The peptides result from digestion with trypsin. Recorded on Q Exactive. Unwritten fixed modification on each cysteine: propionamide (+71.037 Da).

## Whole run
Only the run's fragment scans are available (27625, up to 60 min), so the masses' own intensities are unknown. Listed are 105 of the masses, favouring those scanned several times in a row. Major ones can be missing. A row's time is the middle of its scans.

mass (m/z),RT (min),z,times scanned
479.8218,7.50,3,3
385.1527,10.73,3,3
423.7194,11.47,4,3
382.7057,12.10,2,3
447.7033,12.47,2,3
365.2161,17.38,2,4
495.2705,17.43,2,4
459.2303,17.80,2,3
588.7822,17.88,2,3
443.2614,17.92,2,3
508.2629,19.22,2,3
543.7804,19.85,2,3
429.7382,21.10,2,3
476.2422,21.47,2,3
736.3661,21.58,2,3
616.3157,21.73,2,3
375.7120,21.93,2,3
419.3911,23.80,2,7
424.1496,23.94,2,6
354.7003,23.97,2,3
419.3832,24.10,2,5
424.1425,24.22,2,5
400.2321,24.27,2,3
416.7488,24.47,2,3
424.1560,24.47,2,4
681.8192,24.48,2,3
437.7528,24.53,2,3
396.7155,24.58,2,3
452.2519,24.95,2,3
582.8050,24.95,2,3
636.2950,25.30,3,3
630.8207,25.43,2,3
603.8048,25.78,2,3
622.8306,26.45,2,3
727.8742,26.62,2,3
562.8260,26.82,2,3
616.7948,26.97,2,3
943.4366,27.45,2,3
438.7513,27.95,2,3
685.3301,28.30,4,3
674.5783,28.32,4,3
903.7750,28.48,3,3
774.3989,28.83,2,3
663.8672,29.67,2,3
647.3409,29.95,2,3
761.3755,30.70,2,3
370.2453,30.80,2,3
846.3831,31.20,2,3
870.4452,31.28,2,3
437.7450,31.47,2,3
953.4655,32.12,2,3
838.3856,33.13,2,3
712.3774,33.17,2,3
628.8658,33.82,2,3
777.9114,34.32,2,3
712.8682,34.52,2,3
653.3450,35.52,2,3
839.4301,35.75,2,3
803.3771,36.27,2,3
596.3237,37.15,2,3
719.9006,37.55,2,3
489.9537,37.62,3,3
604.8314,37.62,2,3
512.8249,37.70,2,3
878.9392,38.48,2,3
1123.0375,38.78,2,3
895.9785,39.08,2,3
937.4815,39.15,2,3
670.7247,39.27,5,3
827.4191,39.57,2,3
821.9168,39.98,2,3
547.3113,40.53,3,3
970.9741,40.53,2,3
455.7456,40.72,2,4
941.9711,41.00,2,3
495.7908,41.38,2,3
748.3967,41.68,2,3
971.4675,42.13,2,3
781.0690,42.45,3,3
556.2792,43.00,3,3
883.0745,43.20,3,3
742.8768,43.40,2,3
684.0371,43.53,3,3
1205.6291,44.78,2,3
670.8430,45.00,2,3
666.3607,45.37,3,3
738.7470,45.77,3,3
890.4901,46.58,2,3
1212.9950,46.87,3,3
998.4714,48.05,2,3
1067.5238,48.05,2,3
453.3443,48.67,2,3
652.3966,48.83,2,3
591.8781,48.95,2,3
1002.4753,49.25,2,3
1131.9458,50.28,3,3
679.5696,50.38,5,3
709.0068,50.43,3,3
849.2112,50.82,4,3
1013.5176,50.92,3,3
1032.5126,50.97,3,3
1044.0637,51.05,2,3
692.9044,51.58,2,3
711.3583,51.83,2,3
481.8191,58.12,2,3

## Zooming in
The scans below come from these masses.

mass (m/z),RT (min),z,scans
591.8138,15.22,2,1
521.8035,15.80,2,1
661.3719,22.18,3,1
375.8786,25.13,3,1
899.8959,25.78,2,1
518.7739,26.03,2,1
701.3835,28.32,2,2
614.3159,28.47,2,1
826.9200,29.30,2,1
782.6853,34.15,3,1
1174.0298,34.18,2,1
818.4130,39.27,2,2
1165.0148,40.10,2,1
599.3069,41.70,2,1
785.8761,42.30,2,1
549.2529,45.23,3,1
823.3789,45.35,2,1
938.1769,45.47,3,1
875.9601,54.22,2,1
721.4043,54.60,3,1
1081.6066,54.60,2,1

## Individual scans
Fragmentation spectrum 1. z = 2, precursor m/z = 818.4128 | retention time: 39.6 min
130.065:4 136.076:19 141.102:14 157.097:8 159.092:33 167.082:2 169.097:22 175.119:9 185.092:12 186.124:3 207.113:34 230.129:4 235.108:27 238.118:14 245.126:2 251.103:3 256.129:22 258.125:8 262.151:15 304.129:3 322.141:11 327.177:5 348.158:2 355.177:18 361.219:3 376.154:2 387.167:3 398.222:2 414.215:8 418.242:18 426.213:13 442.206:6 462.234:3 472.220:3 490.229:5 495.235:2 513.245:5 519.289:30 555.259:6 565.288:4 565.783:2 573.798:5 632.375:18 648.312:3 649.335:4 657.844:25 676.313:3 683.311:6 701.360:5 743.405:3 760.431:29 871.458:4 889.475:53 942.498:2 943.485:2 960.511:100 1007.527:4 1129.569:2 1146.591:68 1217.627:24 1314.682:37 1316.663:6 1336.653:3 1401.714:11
Peptide matches:
- AYSPAWAEQITGVSR, high
Fragment annotation: 136.076 = Y immonium; 141.102 = internal-PA-CO; 157.097 = internal-GV; 159.092 = W immonium; 167.082 = internal-SP-H2O; 169.097 = internal-PA; 175.119 = y(1)+; 185.092 = internal-SP; 207.113 = a(2)+; 230.129 = internal-AW-CO; 235.108 = b(2)+; 238.118 = internal-SPA-H2O; 245.126 = y(2)-NH3+; 251.103 = internal-YS; 256.129 = internal-SPA; 258.125 = internal-AW; 262.151 = y(2)+; 304.129 = b(3)-H2O+; 322.141 = b(3)+; 348.158 = internal-YSP; 355.177 = internal-PAW; 361.219 = y(3)+; 387.167 = internal-WAE; 418.242 = y(4)+; 426.213 = internal-PAWA; 442.206 = internal-SPAW; 462.234 = a(5)+; 472.220 = b(5)-H2O+; 490.229 = b(5)+; 519.289 = y(5)+; 555.259 = internal-PAWAE; 565.288 = y(10)-NH3++; 573.798 = y(10)++; 632.375 = y(6)+; 648.312 = a(6)+; 649.335 = y(12)-NH3++; 657.844 = y(12)++; 676.313 = b(6)+; 683.311 = internal-PAWAEQ; 701.360 = y(13)++; 743.405 = y(7)-NH3+; 760.431 = y(7)+; 871.458 = y(8)-H2O+; 889.475 = y(8)+; 942.498 = y(9)-H2O+; 943.485 = y(9)-NH3+; 960.511 = y(9)+; 1129.569 = y(10)-NH3+; 1146.591 = y(10)+; 1217.627 = y(11)+; 1314.682 = y(12)+; 1401.714 = y(13)+

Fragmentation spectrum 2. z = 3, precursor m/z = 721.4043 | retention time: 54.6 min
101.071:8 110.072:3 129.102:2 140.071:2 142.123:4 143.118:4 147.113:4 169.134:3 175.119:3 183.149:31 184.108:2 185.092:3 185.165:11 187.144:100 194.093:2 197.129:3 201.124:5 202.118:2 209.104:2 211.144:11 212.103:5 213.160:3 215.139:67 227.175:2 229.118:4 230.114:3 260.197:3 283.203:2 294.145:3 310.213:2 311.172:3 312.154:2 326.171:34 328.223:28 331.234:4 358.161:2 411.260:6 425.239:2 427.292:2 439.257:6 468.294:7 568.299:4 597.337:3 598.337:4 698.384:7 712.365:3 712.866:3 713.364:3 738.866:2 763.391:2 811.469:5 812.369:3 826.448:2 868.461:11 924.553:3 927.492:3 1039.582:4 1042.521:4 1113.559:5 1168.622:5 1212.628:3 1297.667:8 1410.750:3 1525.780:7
Peptide matches:
- TILVPIDIEEDLLTEHALK, high
Fragment annotation: 110.072 = H immonium; 129.102 = y(1)-H2O+; 147.113 = y(1)+; 183.149 = internal-PI-CO; 185.165 = internal-LV-CO; 187.144 = a(2)+; 197.129 = b(2)-H2O+; 201.124 = internal-ID-CO; 209.104 = internal-HA; 211.144 = internal-PI; 213.160 = internal-LV; 215.139 = b(2)+; 227.175 = internal-IL; 229.118 = internal-ID; 260.197 = y(2)+; 310.213 = b(3)-H2O+; 326.171 = internal-PID; 328.223 = b(3)+; 331.234 = y(3)+; 358.161 = internal-DIE; 425.239 = internal-VPID; 427.292 = b(4)+; 439.257 = internal-PIDI; 468.294 = y(4)+; 568.299 = internal-PIDIE; 597.337 = y(5)+; 698.384 = y(6)+; 763.391 = y(13)++; 811.469 = y(7)+; 868.461 = y(15)++; 924.553 = y(8)+; 1039.582 = y(9)+; 1168.622 = y(10)+; 1297.667 = y(11)+; 1410.750 = y(12)+; 1525.780 = y(13)+

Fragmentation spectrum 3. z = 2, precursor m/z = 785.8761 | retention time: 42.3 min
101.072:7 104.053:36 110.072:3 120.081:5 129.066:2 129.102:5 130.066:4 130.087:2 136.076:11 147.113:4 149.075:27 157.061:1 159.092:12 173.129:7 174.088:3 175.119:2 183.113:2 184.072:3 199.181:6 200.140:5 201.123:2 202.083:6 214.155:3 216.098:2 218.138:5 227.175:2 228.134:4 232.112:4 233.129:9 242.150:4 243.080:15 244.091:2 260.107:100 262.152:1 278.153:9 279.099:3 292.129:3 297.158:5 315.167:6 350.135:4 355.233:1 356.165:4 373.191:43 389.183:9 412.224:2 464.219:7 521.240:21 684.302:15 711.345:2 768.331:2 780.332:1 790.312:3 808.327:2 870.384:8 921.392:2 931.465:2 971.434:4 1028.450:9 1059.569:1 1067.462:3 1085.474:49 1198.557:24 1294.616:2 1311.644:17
Peptide matches:
- MQLIGGTWYGGEMK, high
Fragment annotation: 101.072 = Q immonium; 104.053 = M immonium; 129.102 = y(1)-H2O+; 130.087 = y(1)-NH3+; 136.076 = Y immonium; 147.113 = y(1)+; 159.092 = W immonium; 199.181 = internal-LI-CO; 214.155 = internal-QL-CO; 216.098 = internal-GGT; 227.175 = internal-LI; 228.134 = internal-IGG; 232.112 = a(2)+; 242.150 = internal-QL; 243.080 = b(2)-NH3+; 244.091 = internal-GGE; 260.107 = b(2)+; 278.153 = y(2)+; 355.233 = internal-QLI; 356.165 = b(3)-NH3+; 373.191 = b(3)+; 389.183 = y(3)-H2O+; 464.219 = y(4)+; 521.240 = y(5)+; 684.302 = y(6)+; 711.345 = y(13)-H2O++; 870.384 = y(7)+; 971.434 = y(8)+; 1028.450 = y(9)+; 1067.462 = y(10)-H2O+; 1085.474 = y(10)+; 1198.557 = y(11)+; 1294.616 = y(12)-NH3+; 1311.644 = y(12)+

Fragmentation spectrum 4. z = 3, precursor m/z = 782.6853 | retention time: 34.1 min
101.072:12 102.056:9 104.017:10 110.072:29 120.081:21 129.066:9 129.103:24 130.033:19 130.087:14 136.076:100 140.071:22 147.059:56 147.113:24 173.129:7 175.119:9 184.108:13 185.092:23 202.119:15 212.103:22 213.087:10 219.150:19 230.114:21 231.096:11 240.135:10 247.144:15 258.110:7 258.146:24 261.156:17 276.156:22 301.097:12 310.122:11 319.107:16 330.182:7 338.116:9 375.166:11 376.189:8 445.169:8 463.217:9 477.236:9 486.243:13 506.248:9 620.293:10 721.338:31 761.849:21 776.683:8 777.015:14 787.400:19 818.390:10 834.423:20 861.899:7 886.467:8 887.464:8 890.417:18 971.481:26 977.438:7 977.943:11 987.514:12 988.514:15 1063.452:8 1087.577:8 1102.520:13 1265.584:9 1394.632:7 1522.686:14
Peptide matches:
- QTYCGSIGAEYMHITNTEEK, high
Fragment annotation: 101.072 = a(1)+; 102.056 = E immonium; 110.072 = H immonium; 129.066 = internal-GA; 129.103 = y(1)-H2O+; 130.087 = y(1)-NH3+; 136.076 = Y immonium; 147.113 = y(1)+; 202.119 = a(2)+; 212.103 = b(2)-H2O+; 213.087 = b(2)-NH3+; 230.114 = b(2)+; 231.096 = internal-TE; 258.110 = internal-GAE; 258.146 = y(2)-H2O+; 276.156 = y(2)+; 301.097 = internal-CGS-H2O; 310.122 = internal-YC-CO; 319.107 = internal-CGS; 338.116 = internal-YC; 375.166 = b(3)-H2O+; 477.236 = y(8)-H2O++; 486.243 = y(8)++; 506.248 = y(4)+; 620.293 = y(5)+; 721.338 = y(6)+; 761.849 = y(13)++; 776.683 = precursor-H2O+++; 777.015 = precursor-NH3+++; 818.390 = y(14)++; 834.423 = y(7)+; 861.899 = y(15)++; 890.417 = y(16)++; 971.481 = y(8)+; 977.438 = y(17)++; 977.943 = y(17)++ isotope; 1063.452 = b(10)-H2O+; 1102.520 = y(9)+; 1265.584 = y(10)+; 1394.632 = y(11)+; 1522.686 = y(13)+

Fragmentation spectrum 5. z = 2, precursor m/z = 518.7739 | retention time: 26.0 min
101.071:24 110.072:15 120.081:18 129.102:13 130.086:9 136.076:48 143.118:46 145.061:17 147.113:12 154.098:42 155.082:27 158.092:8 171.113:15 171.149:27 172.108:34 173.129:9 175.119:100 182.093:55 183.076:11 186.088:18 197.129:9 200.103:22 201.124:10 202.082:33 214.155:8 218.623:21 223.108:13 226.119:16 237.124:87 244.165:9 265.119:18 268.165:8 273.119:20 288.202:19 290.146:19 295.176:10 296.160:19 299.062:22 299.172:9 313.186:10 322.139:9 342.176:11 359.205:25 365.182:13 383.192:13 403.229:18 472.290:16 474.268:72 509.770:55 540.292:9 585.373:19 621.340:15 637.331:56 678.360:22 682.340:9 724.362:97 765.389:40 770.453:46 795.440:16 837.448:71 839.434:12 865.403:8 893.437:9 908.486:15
Peptide matches:
- QALSYAIDR, high
Fragment annotation: 101.071 = a(1)+; 136.076 = Y immonium; 158.092 = y(1)-NH3+; 172.108 = a(2)+; 173.129 = internal-LS-CO; 175.119 = y(1)+; 182.093 = b(2)-H2O+; 183.076 = b(2)-NH3+; 200.103 = b(2)+; 201.124 = internal-LS; 273.119 = y(2)-NH3+; 290.146 = y(2)+; 295.176 = b(3)-H2O+; 296.160 = b(3)-NH3+; 313.186 = b(3)+; 322.139 = internal-SYA; 383.192 = b(4)-NH3+; 403.229 = y(3)+; 474.268 = y(4)+; 509.770 = precursor-H2O++; 637.331 = y(5)+; 724.362 = y(6)+; 837.448 = y(7)+; 908.486 = y(8)+
Probably mixed in: SGGASGFLADR, 2+, precursor 519.26. Ions: 145.061 = b(2)+; 202.082 = b(3)+; 621.340 = y(5)+; 678.360 = y(6)+; 765.389 = y(7)+

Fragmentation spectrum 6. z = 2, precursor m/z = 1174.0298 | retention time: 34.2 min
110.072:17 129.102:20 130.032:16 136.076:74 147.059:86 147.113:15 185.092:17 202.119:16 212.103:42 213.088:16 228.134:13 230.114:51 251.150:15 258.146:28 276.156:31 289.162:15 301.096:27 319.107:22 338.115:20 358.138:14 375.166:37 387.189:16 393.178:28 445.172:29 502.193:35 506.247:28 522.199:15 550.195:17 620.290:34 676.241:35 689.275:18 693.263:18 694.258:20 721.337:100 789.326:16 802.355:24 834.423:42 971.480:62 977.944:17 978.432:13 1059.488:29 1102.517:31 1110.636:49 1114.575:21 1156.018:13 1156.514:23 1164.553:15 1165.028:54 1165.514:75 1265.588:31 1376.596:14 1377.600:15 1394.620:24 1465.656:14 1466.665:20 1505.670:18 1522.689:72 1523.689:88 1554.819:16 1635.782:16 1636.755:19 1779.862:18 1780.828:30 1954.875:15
Peptide matches:
- QTYCGSIGAEYMHITNTEEK as its M+1 isotope, high
Fragment annotation: 110.072 = H immonium; 129.102 = y(1)-H2O+; 136.076 = Y immonium; 147.113 = y(1)+; 202.119 = a(2)+; 212.103 = b(2)-H2O+; 213.088 = b(2)-NH3+; 230.114 = b(2)+; 251.150 = internal-HI; 258.146 = y(2)-H2O+; 276.156 = y(2)+; 301.096 = internal-CGS-H2O; 319.107 = internal-CGS; 338.115 = internal-YC; 375.166 = b(3)-H2O+; 387.189 = y(3)-H2O+; 393.178 = b(3)+; 506.247 = y(4)+; 550.195 = b(4)-NH3+; 620.290 = y(5)+; 693.263 = b(6)-H2O+; 694.258 = b(6)-NH3+; 721.337 = y(6)+; 834.423 = y(7)+; 971.480 = y(8)+; 1102.517 = y(9)+; 1265.588 = y(10)+; 1377.600 = y(11)-NH3+; 1394.620 = y(11)+; 1465.656 = y(12)+; 1466.665 = y(12)+ isotope; 1505.670 = y(13)-NH3+; 1522.689 = y(13)+; 1523.689 = y(13)+ isotope; 1635.782 = y(14)+

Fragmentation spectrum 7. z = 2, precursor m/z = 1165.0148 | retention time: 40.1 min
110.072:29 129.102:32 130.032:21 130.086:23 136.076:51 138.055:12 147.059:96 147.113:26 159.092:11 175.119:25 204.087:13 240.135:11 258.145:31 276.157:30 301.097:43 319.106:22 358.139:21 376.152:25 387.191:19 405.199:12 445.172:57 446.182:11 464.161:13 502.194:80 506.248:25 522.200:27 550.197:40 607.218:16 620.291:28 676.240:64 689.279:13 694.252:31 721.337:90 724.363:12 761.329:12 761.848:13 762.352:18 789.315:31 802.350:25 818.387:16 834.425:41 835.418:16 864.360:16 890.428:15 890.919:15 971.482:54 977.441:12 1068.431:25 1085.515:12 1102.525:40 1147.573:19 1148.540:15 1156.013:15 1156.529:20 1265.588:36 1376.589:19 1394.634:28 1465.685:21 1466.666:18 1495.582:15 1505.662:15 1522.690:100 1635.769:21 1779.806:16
Against scan 4, the neutral mass is about 17.02 Da lighter. Shared peaks include scan 4's y(9)+, y(10)+, y(11)+, y(13)+, y(13)++, y(14)++, y(16)++ and y(17)++.
Peptide matches:
- [Gln->pyro-Glu]-QTYCGSIGAEYMHITNTEEK, high
Fragment annotation: 110.072 = H immonium; 129.102 = y(1)-H2O+; 130.086 = y(1)-NH3+; 136.076 = Y immonium; 147.113 = y(1)+; 258.145 = y(2)-H2O+; 276.157 = y(2)+; 301.097 = internal-CGS-H2O; 319.106 = internal-CGS; 358.139 = b(3)-H2O+; 376.152 = b(3)+; 387.191 = y(3)-H2O+; 405.199 = y(3)+; 506.248 = y(4)+; 522.200 = a(4)+; 550.197 = b(4)+; 607.218 = b(5)+; 620.291 = y(5)+; 676.240 = b(6)-H2O+; 694.252 = b(6)+; 721.337 = y(6)+; 761.848 = y(13)++; 762.352 = y(13)++ isotope; 789.315 = b(7)-H2O+; 818.387 = y(14)++; 834.425 = y(7)+; 864.360 = b(8)+; 890.428 = y(16)++; 971.482 = y(8)+; 977.441 = y(17)++; 1102.525 = y(9)+; 1156.013 = precursor-H2O++; 1265.588 = y(10)+; 1394.634 = y(11)+; 1465.685 = y(12)+; 1505.662 = y(13)-NH3+; 1522.690 = y(13)+; 1635.769 = y(14)+; 1779.806 = y(16)+

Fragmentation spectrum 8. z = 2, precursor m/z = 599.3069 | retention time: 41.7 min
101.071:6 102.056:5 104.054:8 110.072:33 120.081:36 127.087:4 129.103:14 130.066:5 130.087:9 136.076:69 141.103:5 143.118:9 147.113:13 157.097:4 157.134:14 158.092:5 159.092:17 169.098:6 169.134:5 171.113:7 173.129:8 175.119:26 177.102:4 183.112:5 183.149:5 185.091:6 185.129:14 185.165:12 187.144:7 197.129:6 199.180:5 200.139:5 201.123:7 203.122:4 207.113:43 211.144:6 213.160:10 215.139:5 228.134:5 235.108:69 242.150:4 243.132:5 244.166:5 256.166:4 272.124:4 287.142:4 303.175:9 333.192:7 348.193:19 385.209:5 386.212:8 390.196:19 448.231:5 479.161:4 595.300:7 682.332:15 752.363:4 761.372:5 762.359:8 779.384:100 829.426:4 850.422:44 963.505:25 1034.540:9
Peptide matches:
- YAIAPSFSWR, high
Fragment annotation: 120.081 = F immonium; 136.076 = Y immonium; 141.103 = internal-AP-CO; 157.097 = internal-PS-CO; 157.134 = internal-AI-CO; 158.092 = y(1)-NH3+; 159.092 = W immonium; 169.098 = internal-AP; 175.119 = y(1)+; 185.091 = internal-PS; 185.129 = internal-AI; 207.113 = a(2)+; 235.108 = b(2)+; 256.166 = internal-AIA; 348.193 = b(3)+; 390.196 = y(6)++; 448.231 = y(3)+; 595.300 = y(4)+; 682.332 = y(5)+; 761.372 = y(6)-H2O+; 762.359 = y(6)-NH3+; 779.384 = y(6)+; 850.422 = y(7)+; 963.505 = y(8)+; 1034.540 = y(9)+

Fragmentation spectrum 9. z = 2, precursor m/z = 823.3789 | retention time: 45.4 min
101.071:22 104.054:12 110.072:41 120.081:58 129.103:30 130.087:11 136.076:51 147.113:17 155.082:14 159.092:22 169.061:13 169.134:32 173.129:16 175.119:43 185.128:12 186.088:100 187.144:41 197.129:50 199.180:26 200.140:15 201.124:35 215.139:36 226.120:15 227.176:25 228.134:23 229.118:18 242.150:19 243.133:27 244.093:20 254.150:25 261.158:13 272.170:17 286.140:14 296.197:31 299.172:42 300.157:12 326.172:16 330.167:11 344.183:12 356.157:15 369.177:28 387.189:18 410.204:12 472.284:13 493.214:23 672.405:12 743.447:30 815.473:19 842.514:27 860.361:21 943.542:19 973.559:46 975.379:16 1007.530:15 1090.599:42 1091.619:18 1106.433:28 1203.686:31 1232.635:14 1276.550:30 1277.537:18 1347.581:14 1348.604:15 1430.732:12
Peptide matches:
- ANLAGLMDGYFHHEA, high
Fragment annotation: 104.054 = M immonium; 110.072 = H immonium; 120.081 = F immonium; 136.076 = Y immonium; 169.061 = b(2)-NH3+; 186.088 = b(2)+; 242.150 = internal-LAG; 299.172 = b(3)+; 356.157 = y(3)+; 410.204 = b(5)-NH3+; 493.214 = y(4)+; 860.361 = y(7)+; 975.379 = y(8)+; 1106.433 = y(9)+; 1276.550 = y(11)+; 1347.581 = y(12)+

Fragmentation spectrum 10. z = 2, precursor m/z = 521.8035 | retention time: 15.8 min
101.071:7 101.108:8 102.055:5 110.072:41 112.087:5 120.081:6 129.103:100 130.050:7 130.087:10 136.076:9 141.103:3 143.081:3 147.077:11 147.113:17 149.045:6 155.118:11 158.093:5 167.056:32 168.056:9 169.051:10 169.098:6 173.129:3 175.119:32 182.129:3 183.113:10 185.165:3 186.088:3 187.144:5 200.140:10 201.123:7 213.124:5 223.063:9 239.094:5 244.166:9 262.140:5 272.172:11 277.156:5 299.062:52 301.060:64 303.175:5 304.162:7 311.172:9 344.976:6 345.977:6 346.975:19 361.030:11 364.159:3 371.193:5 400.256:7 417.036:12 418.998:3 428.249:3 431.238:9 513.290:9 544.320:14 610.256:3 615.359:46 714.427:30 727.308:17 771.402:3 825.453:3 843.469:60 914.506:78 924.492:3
Peptide matches:
- KAEVALQQR, high
Fragment annotation: 101.071 = Q immonium; 101.108 = a(1)+; 102.055 = E immonium; 112.087 = R-NH3 immonium; 158.093 = y(1)-NH3+; 175.119 = y(1)+; 182.129 = b(2)-H2O+; 183.113 = b(2)-NH3+; 200.140 = b(2)+; 303.175 = y(2)+; 311.172 = b(3)-H2O+; 371.193 = internal-AEVA; 400.256 = a(4)+; 428.249 = b(4)+; 431.238 = y(3)+; 513.290 = precursor-NH3++; 544.320 = y(4)+; 615.359 = y(5)+; 714.427 = y(6)+; 825.453 = y(7)-H2O+; 843.469 = y(7)+; 914.506 = y(8)+

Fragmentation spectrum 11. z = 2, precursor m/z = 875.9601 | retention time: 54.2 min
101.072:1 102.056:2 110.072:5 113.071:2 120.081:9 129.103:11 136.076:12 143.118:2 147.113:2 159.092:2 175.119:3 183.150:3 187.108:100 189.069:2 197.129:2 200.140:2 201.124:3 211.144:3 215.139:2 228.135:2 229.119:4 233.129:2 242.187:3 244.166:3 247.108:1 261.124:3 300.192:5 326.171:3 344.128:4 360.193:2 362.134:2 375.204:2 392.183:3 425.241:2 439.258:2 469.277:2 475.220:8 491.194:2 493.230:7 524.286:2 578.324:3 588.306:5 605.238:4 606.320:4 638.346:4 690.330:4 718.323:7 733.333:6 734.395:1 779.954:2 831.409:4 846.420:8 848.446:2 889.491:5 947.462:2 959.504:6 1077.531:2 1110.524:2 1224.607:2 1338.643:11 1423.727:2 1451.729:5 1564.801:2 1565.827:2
Peptide matches:
- LDYTLKPMDFGGIIPA, high
Fragment annotation: 120.081 = F immonium; 136.076 = Y immonium; 183.150 = internal-IP-CO; 187.108 = y(2)+; 197.129 = internal-TL-H2O; 201.124 = a(2)+; 211.144 = internal-IP; 215.139 = internal-TL; 228.135 = internal-GGI; 229.119 = b(2)+; 242.187 = internal-LK; 300.192 = y(3)+; 344.128 = internal-PMD; 375.204 = internal-FGGI; 392.183 = b(3)+; 475.220 = b(4)-H2O+; 491.194 = internal-PMDF; 493.230 = b(4)+; 578.324 = a(5)+; 588.306 = b(5)-H2O+; 605.238 = internal-PMDFGG; 606.320 = b(5)+; 1077.531 = b(9)+; 1224.607 = b(10)+; 1338.643 = b(12)+; 1423.727 = a(13)+; 1451.729 = b(13)+; 1564.801 = b(14)+

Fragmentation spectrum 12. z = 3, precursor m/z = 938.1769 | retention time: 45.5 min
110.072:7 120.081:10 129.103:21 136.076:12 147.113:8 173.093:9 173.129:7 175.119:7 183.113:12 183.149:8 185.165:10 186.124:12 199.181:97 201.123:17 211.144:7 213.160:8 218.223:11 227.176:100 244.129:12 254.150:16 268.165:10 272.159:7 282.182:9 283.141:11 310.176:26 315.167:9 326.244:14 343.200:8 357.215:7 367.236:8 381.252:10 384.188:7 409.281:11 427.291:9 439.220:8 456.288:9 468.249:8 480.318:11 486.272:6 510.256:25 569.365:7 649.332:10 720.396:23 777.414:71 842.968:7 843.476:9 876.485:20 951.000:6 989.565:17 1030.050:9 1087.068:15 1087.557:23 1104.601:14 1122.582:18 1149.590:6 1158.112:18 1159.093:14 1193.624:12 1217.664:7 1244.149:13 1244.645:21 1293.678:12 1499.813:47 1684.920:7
Peptide matches:
- LIVTAATNGATDGKPNALDLVGPIAEYK, high
Fragment annotation: 129.103 = y(1)-H2O+; 136.076 = Y immonium; 147.113 = y(1)+; 173.093 = internal-TA; 173.129 = internal-VT-CO; 183.113 = internal-VT-H2O; 183.149 = internal-PI-CO; 185.165 = internal-IV-CO; 186.124 = internal-GK; 199.181 = a(2)+; 201.123 = internal-VT; 211.144 = internal-PI; 213.160 = internal-IV; 227.176 = b(2)+; 244.129 = internal-TAA; 254.150 = internal-VGP; 268.165 = internal-GPI; 272.159 = internal-VTA; 282.182 = internal-PIA; 283.141 = internal-PNA; 310.176 = y(2)+; 326.244 = b(3)+; 343.200 = internal-VTAA; 367.236 = internal-LVGP; 409.281 = b(4)-H2O+; 427.291 = b(4)+; 439.220 = y(3)+; 480.318 = b(5)-H2O+; 510.256 = y(4)+; 569.365 = b(6)+; 720.396 = y(6)+; 777.414 = y(7)+; 842.968 = y(16)++; 843.476 = y(16)++ isotope; 876.485 = y(8)+; 951.000 = y(18)++; 989.565 = y(9)+; 1087.068 = b(23)-NH3++; 1087.557 = y(10)-NH3+; 1104.601 = y(10)+; 1122.582 = y(22)++; 1149.590 = y(23)-NH3++; 1158.112 = y(23)++; 1193.624 = y(24)++; 1217.664 = y(11)+; 1244.149 = y(25)++; 1244.645 = y(25)++ isotope; 1293.678 = y(26)++; 1499.813 = y(14)+; 1684.920 = y(16)+

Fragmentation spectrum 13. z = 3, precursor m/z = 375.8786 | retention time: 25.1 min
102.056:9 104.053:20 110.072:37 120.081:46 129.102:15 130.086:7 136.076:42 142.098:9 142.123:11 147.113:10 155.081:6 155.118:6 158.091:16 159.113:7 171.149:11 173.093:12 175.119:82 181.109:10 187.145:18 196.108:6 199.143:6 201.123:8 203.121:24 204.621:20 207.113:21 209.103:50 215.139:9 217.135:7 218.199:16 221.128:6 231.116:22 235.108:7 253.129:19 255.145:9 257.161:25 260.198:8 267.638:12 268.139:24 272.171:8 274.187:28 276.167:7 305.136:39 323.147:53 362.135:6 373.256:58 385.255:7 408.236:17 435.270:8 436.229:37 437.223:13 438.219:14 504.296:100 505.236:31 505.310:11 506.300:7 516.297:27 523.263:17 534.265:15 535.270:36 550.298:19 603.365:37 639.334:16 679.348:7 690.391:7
Peptide matches:
- HANISVMVVR, high
Fragment annotation: 104.053 = M immonium; 110.072 = H immonium; 158.091 = y(1)-NH3+; 171.149 = internal-VV-CO; 175.119 = y(1)+; 181.109 = a(2)+; 199.143 = internal-VV; 201.123 = internal-IS; 203.121 = internal-VM-CO; 209.103 = b(2)+; 231.116 = internal-VM; 253.129 = b(5)-H2O++; 257.161 = y(2)-NH3+; 274.187 = y(2)+; 305.136 = b(3)-H2O+; 323.147 = b(3)+; 373.256 = y(3)+; 408.236 = a(4)+; 436.229 = b(4)+; 504.296 = y(4)+; 523.263 = b(5)+; 603.365 = y(5)+; 690.391 = y(6)+

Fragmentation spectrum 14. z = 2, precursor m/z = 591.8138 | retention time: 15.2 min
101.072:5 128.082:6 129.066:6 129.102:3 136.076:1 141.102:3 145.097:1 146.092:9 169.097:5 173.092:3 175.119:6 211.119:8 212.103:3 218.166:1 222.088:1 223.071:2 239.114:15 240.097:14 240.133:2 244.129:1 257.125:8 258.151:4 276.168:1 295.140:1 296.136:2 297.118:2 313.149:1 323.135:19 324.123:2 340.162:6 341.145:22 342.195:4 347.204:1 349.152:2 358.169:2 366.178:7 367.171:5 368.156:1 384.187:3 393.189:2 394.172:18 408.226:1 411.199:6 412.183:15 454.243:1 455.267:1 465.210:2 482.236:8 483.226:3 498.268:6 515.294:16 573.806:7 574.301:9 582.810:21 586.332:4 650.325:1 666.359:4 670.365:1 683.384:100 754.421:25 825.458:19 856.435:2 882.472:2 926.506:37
Peptide matches:
- QQTAAPAPAATR, high
Fragment annotation: 101.072 = a(1)+; 141.102 = internal-AP-CO; 145.097 = internal-TA-CO; 169.097 = internal-AP; 173.092 = internal-TA; 175.119 = y(1)+; 239.114 = b(2)-H2O+; 240.097 = b(2)-NH3+; 240.133 = internal-AAP; 244.129 = internal-TAA; 257.125 = b(2)+; 276.168 = y(2)+; 340.162 = b(3)-H2O+; 341.145 = b(3)-NH3+; 342.195 = y(7)++; 347.204 = y(3)+; 358.169 = b(3)+; 408.226 = internal-PAPAA; 411.199 = b(4)-H2O+; 412.183 = b(4)-NH3+; 482.236 = b(5)-H2O+; 498.268 = y(5)-NH3+; 515.294 = y(5)+; 582.810 = precursor-H2O++; 586.332 = y(6)+; 650.325 = b(7)-H2O+; 666.359 = y(7)-NH3+; 683.384 = y(7)+; 754.421 = y(8)+; 825.458 = y(9)+; 926.506 = y(10)+

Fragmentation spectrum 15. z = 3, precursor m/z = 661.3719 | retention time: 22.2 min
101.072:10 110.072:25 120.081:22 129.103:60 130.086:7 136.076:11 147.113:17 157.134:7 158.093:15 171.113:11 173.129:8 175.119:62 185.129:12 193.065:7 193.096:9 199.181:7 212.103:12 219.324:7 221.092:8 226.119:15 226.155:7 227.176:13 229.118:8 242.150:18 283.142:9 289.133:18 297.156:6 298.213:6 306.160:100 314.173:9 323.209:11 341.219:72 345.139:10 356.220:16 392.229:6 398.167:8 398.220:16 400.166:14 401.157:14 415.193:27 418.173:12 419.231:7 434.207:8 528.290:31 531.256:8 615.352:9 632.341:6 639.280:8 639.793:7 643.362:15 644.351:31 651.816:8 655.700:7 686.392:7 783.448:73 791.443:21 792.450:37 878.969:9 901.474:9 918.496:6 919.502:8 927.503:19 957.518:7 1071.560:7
Peptide matches:
- KPSALQQGFNKPAQVVNR, fairly high
Fragment annotation: 101.072 = Q immonium; 120.081 = F immonium; 158.093 = y(1)-NH3+; 175.119 = y(1)+; 226.155 = b(2)+; 297.156 = internal-PAQ; 392.229 = y(7)++; 615.352 = y(5)+; 655.700 = precursor-NH3+++; 686.392 = y(6)+; 783.448 = y(7)+; 878.969 = y(16)++; 918.496 = y(17)-H2O++; 927.503 = y(17)++; 957.518 = b(9)+; 1071.560 = b(10)+

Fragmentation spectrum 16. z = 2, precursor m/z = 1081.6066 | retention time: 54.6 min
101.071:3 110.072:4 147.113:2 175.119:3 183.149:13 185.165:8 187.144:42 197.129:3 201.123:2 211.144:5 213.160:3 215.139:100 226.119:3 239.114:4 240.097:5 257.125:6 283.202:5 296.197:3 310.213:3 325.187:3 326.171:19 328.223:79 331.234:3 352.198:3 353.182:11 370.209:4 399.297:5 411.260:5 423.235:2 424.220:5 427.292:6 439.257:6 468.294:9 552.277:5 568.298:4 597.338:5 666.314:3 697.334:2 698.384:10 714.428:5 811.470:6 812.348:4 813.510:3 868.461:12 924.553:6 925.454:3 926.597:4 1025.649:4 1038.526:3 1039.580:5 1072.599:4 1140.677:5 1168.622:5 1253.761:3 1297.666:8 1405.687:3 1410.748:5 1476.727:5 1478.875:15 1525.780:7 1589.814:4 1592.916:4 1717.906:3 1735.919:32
The same neutral mass as scan 2, in a different charge state and at about the same time. Shared peaks include scan 2's y(7)+, y(8)+, y(9)+, y(10)+, y(11)+, y(12)+, y(13)+ and y(15)++.
Peptide matches:
- TILVPIDIEEDLLTEHALK, high
Fragment annotation: 110.072 = H immonium; 147.113 = y(1)+; 183.149 = internal-PI-CO; 185.165 = internal-LV-CO; 187.144 = a(2)+; 197.129 = b(2)-H2O+; 211.144 = internal-PI; 213.160 = internal-LV; 215.139 = b(2)+; 310.213 = b(3)-H2O+; 326.171 = internal-PID; 328.223 = b(3)+; 331.234 = y(3)+; 399.297 = a(4)+; 427.292 = b(4)+; 439.257 = internal-PIDI; 468.294 = y(4)+; 568.298 = internal-PIDIE; 597.338 = y(5)+; 698.384 = y(6)+; 811.470 = y(7)+; 868.461 = y(15)++; 924.553 = y(8)+; 1039.580 = y(9)+; 1072.599 = precursor-H2O++; 1168.622 = y(10)+; 1297.666 = y(11)+; 1410.748 = y(12)+; 1525.780 = y(13)+; 1717.906 = y(15)-H2O+; 1735.919 = y(15)+

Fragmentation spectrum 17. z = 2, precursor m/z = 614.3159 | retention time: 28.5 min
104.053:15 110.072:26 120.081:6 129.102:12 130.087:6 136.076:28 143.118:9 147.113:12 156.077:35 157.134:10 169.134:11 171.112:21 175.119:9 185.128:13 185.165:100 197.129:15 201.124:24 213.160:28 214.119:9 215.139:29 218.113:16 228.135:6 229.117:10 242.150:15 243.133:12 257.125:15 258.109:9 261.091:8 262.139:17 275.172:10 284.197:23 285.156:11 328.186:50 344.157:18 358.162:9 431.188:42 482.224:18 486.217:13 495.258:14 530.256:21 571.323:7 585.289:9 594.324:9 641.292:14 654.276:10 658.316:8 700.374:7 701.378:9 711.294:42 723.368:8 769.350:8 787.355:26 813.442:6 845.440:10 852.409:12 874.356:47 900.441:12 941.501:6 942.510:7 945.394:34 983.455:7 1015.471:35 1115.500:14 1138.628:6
Peptide matches:
- LVDIEQVSSTH, high
Fragment annotation: 110.072 = H immonium; 156.077 = y(1)+; 185.165 = a(2)+; 213.160 = b(2)+; 257.125 = y(2)+; 328.186 = b(3)+; 344.157 = y(3)+; 358.162 = internal-DIE; 431.188 = y(4)+; 486.217 = internal-DIEQ; 530.256 = y(5)+; 641.292 = y(6)-NH3+; 658.316 = y(6)+; 769.350 = y(7)-H2O+; 787.355 = y(7)+; 900.441 = y(8)+; 1015.471 = y(9)+

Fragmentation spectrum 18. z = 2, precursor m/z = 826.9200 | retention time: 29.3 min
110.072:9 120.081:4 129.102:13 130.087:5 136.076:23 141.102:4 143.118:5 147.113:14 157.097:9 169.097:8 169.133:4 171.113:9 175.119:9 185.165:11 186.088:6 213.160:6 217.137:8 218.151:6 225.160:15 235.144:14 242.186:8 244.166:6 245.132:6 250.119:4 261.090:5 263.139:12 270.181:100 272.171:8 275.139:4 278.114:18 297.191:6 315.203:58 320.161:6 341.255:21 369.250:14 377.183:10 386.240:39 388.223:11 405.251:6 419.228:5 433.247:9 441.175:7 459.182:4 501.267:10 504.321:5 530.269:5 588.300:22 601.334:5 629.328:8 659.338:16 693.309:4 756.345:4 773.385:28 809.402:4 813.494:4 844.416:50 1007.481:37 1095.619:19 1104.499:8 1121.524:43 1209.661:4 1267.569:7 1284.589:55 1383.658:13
Peptide matches:
- VGIVYNYANASDAPAK, high
Fragment annotation: 129.102 = a(2)+; 130.087 = y(1)-NH3+; 136.076 = Y immonium; 141.102 = internal-AP-CO; 143.118 = internal-GI-CO; 147.113 = y(1)+; 157.097 = b(2)+; 169.097 = internal-AP; 171.113 = internal-GI; 185.165 = internal-IV-CO; 186.088 = internal-AN; 213.160 = internal-IV; 218.151 = y(2)+; 235.144 = internal-VY-CO; 242.186 = a(3)+; 250.119 = internal-YN-CO; 263.139 = internal-VY; 270.181 = b(3)+; 278.114 = internal-YN; 297.191 = y(3)-H2O+; 315.203 = y(3)+; 341.255 = a(4)+; 369.250 = b(4)+; 377.183 = internal-VYN; 386.240 = y(4)+; 433.247 = internal-GIVY; 441.175 = internal-YNY; 501.267 = y(5)+; 588.300 = y(6)+; 629.328 = b(6)-NH3+; 659.338 = y(7)+; 773.385 = y(8)+; 844.416 = y(9)+; 1007.481 = y(10)+; 1104.499 = y(11)-NH3+; 1121.524 = y(11)+; 1267.569 = y(12)-NH3+; 1284.589 = y(12)+; 1383.658 = y(13)+

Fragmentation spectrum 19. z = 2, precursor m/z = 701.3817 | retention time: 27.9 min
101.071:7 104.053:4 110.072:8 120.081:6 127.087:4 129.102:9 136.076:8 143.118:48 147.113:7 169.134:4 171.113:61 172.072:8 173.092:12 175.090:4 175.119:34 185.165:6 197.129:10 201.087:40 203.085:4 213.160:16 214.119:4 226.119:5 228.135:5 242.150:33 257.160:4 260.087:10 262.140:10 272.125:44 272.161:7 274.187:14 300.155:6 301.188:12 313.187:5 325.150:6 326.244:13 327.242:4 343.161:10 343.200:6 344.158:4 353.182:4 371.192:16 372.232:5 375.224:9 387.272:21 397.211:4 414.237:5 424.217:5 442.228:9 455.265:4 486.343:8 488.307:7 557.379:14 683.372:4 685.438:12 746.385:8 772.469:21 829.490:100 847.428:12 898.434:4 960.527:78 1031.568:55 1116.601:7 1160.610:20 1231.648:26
Peptide matches:
- AVAEAMGSQAVIVR, high
Fragment annotation: 101.071 = Q immonium; 104.053 = M immonium; 143.118 = a(2)+; 171.113 = b(2)+; 173.092 = internal-AE-CO; 175.090 = internal-AM-CO; 175.119 = y(1)+; 185.165 = internal-VI-CO; 201.087 = internal-AE; 203.085 = internal-AM; 213.160 = internal-VI; 242.150 = b(3)+; 257.160 = y(2)-NH3+; 272.125 = internal-AEA; 274.187 = y(2)+; 300.155 = internal-VAE; 343.200 = a(4)+; 344.158 = internal-GSQA; 353.182 = b(4)-H2O+; 371.192 = b(4)+; 387.272 = y(3)+; 414.237 = a(5)+; 424.217 = b(5)-H2O+; 442.228 = b(5)+; 486.343 = y(4)+; 557.379 = y(5)+; 685.438 = y(6)+; 772.469 = y(7)+; 829.490 = y(8)+; 960.527 = y(9)+; 1031.568 = y(10)+; 1160.610 = y(11)+; 1231.648 = y(12)+

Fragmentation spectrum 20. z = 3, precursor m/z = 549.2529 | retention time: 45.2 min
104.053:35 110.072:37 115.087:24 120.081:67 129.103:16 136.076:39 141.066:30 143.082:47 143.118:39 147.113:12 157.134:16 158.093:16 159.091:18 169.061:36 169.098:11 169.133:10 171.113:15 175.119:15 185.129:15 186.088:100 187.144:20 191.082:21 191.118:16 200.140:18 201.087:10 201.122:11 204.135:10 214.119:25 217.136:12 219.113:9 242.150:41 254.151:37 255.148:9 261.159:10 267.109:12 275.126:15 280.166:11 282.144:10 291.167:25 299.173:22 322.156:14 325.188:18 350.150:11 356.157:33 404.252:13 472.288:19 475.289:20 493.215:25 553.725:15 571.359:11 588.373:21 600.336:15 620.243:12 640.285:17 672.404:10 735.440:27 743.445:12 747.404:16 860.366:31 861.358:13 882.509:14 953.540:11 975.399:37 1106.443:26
The same neutral mass as scan 9, in a different charge state and at about the same time. The peaks in common include that scan's b(2)+, b(3)+, y(3)+, y(4)+, y(7)+, y(8)+ and y(9)+.
Peptide matches:
- ANLAGLMDGYFHHEA, high
Fragment annotation: 104.053 = M immonium; 110.072 = H immonium; 120.081 = F immonium; 136.076 = Y immonium; 143.118 = internal-GL-CO; 157.134 = internal-LA-CO; 158.093 = a(2)+; 169.061 = b(2)-NH3+; 171.113 = internal-GL; 185.129 = internal-LA; 186.088 = b(2)+; 201.087 = y(2)-H2O+; 242.150 = internal-LAG; 267.109 = internal-HE; 275.126 = internal-HH; 282.144 = b(3)-NH3+; 299.173 = b(3)+; 356.157 = y(3)+; 493.215 = y(4)+; 553.725 = y(9)++; 640.285 = y(5)+; 860.366 = y(7)+; 975.399 = y(8)+; 1106.443 = y(9)+

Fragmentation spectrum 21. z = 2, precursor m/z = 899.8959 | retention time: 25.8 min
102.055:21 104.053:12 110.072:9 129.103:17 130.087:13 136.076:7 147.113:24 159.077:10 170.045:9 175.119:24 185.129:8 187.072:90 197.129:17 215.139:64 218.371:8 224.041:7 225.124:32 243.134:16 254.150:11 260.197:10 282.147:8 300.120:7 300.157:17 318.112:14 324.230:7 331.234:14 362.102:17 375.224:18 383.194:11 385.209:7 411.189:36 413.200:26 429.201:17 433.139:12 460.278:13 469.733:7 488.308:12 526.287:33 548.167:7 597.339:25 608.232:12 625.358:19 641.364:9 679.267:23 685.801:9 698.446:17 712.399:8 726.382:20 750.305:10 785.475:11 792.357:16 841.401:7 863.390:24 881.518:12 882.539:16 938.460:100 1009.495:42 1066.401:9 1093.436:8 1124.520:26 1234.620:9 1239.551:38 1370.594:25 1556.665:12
Peptide matches:
- ELGEMDDAPDEHEALK, high
Fragment annotation: 102.055 = a(1)+; 104.053 = M immonium; 110.072 = H immonium; 129.103 = y(1)-H2O+; 130.087 = y(1)-NH3+; 147.113 = y(1)+; 159.077 = internal-GE-CO; 185.129 = internal-AL; 187.072 = internal-GE; 215.139 = a(2)+; 225.124 = b(2)-H2O+; 243.134 = b(2)+; 260.197 = y(2)+; 282.147 = b(3)-H2O+; 300.157 = b(3)+; 318.112 = internal-GEM; 331.234 = y(3)+; 362.102 = internal-MDD; 411.189 = b(4)-H2O+; 429.201 = b(4)+; 433.139 = internal-GEMD; 460.278 = y(4)+; 469.733 = y(8)++; 597.339 = y(5)+; 608.232 = internal-PDEHE; 679.267 = internal-PDEHEA; 685.801 = y(12)++; 726.382 = y(6)+; 841.401 = y(7)+; 938.460 = y(8)+; 1009.495 = y(9)+; 1124.520 = y(10)+; 1239.551 = y(11)+; 1370.594 = y(12)+; 1556.665 = y(14)+

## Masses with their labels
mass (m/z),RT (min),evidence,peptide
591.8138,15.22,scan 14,QQTAAPAPAATR
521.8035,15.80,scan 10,KAEVALQQR
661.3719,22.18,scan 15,KPSALQQGFNKPAQVVNR
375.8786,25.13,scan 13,HANISVMVVR
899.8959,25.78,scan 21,ELGEMDDAPDEHEALK
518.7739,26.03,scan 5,QALSYAIDR
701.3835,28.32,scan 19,AVAEAMGSQAVIVR
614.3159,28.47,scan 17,LVDIEQVSSTH
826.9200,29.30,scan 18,VGIVYNYANASDAPAK
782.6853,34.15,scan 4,QTYCGSIGAEYMHITNTEEK
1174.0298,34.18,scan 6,QTYCGSIGAEYMHITNTEEK as its M+1 isotope
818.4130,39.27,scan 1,AYSPAWAEQITGVSR
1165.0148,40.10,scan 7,[Gln->pyro-Glu]-QTYCGSIGAEYMHITNTEEK
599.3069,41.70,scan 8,YAIAPSFSWR
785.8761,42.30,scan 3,MQLIGGTWYGGEMK
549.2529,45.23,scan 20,ANLAGLMDGYFHHEA
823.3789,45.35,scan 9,ANLAGLMDGYFHHEA
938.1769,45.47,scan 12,LIVTAATNGATDGKPNALDLVGPIAEYK
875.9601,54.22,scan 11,LDYTLKPMDFGGIIPA
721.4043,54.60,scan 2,TILVPIDIEEDLLTEHALK
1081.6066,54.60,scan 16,TILVPIDIEEDLLTEHALK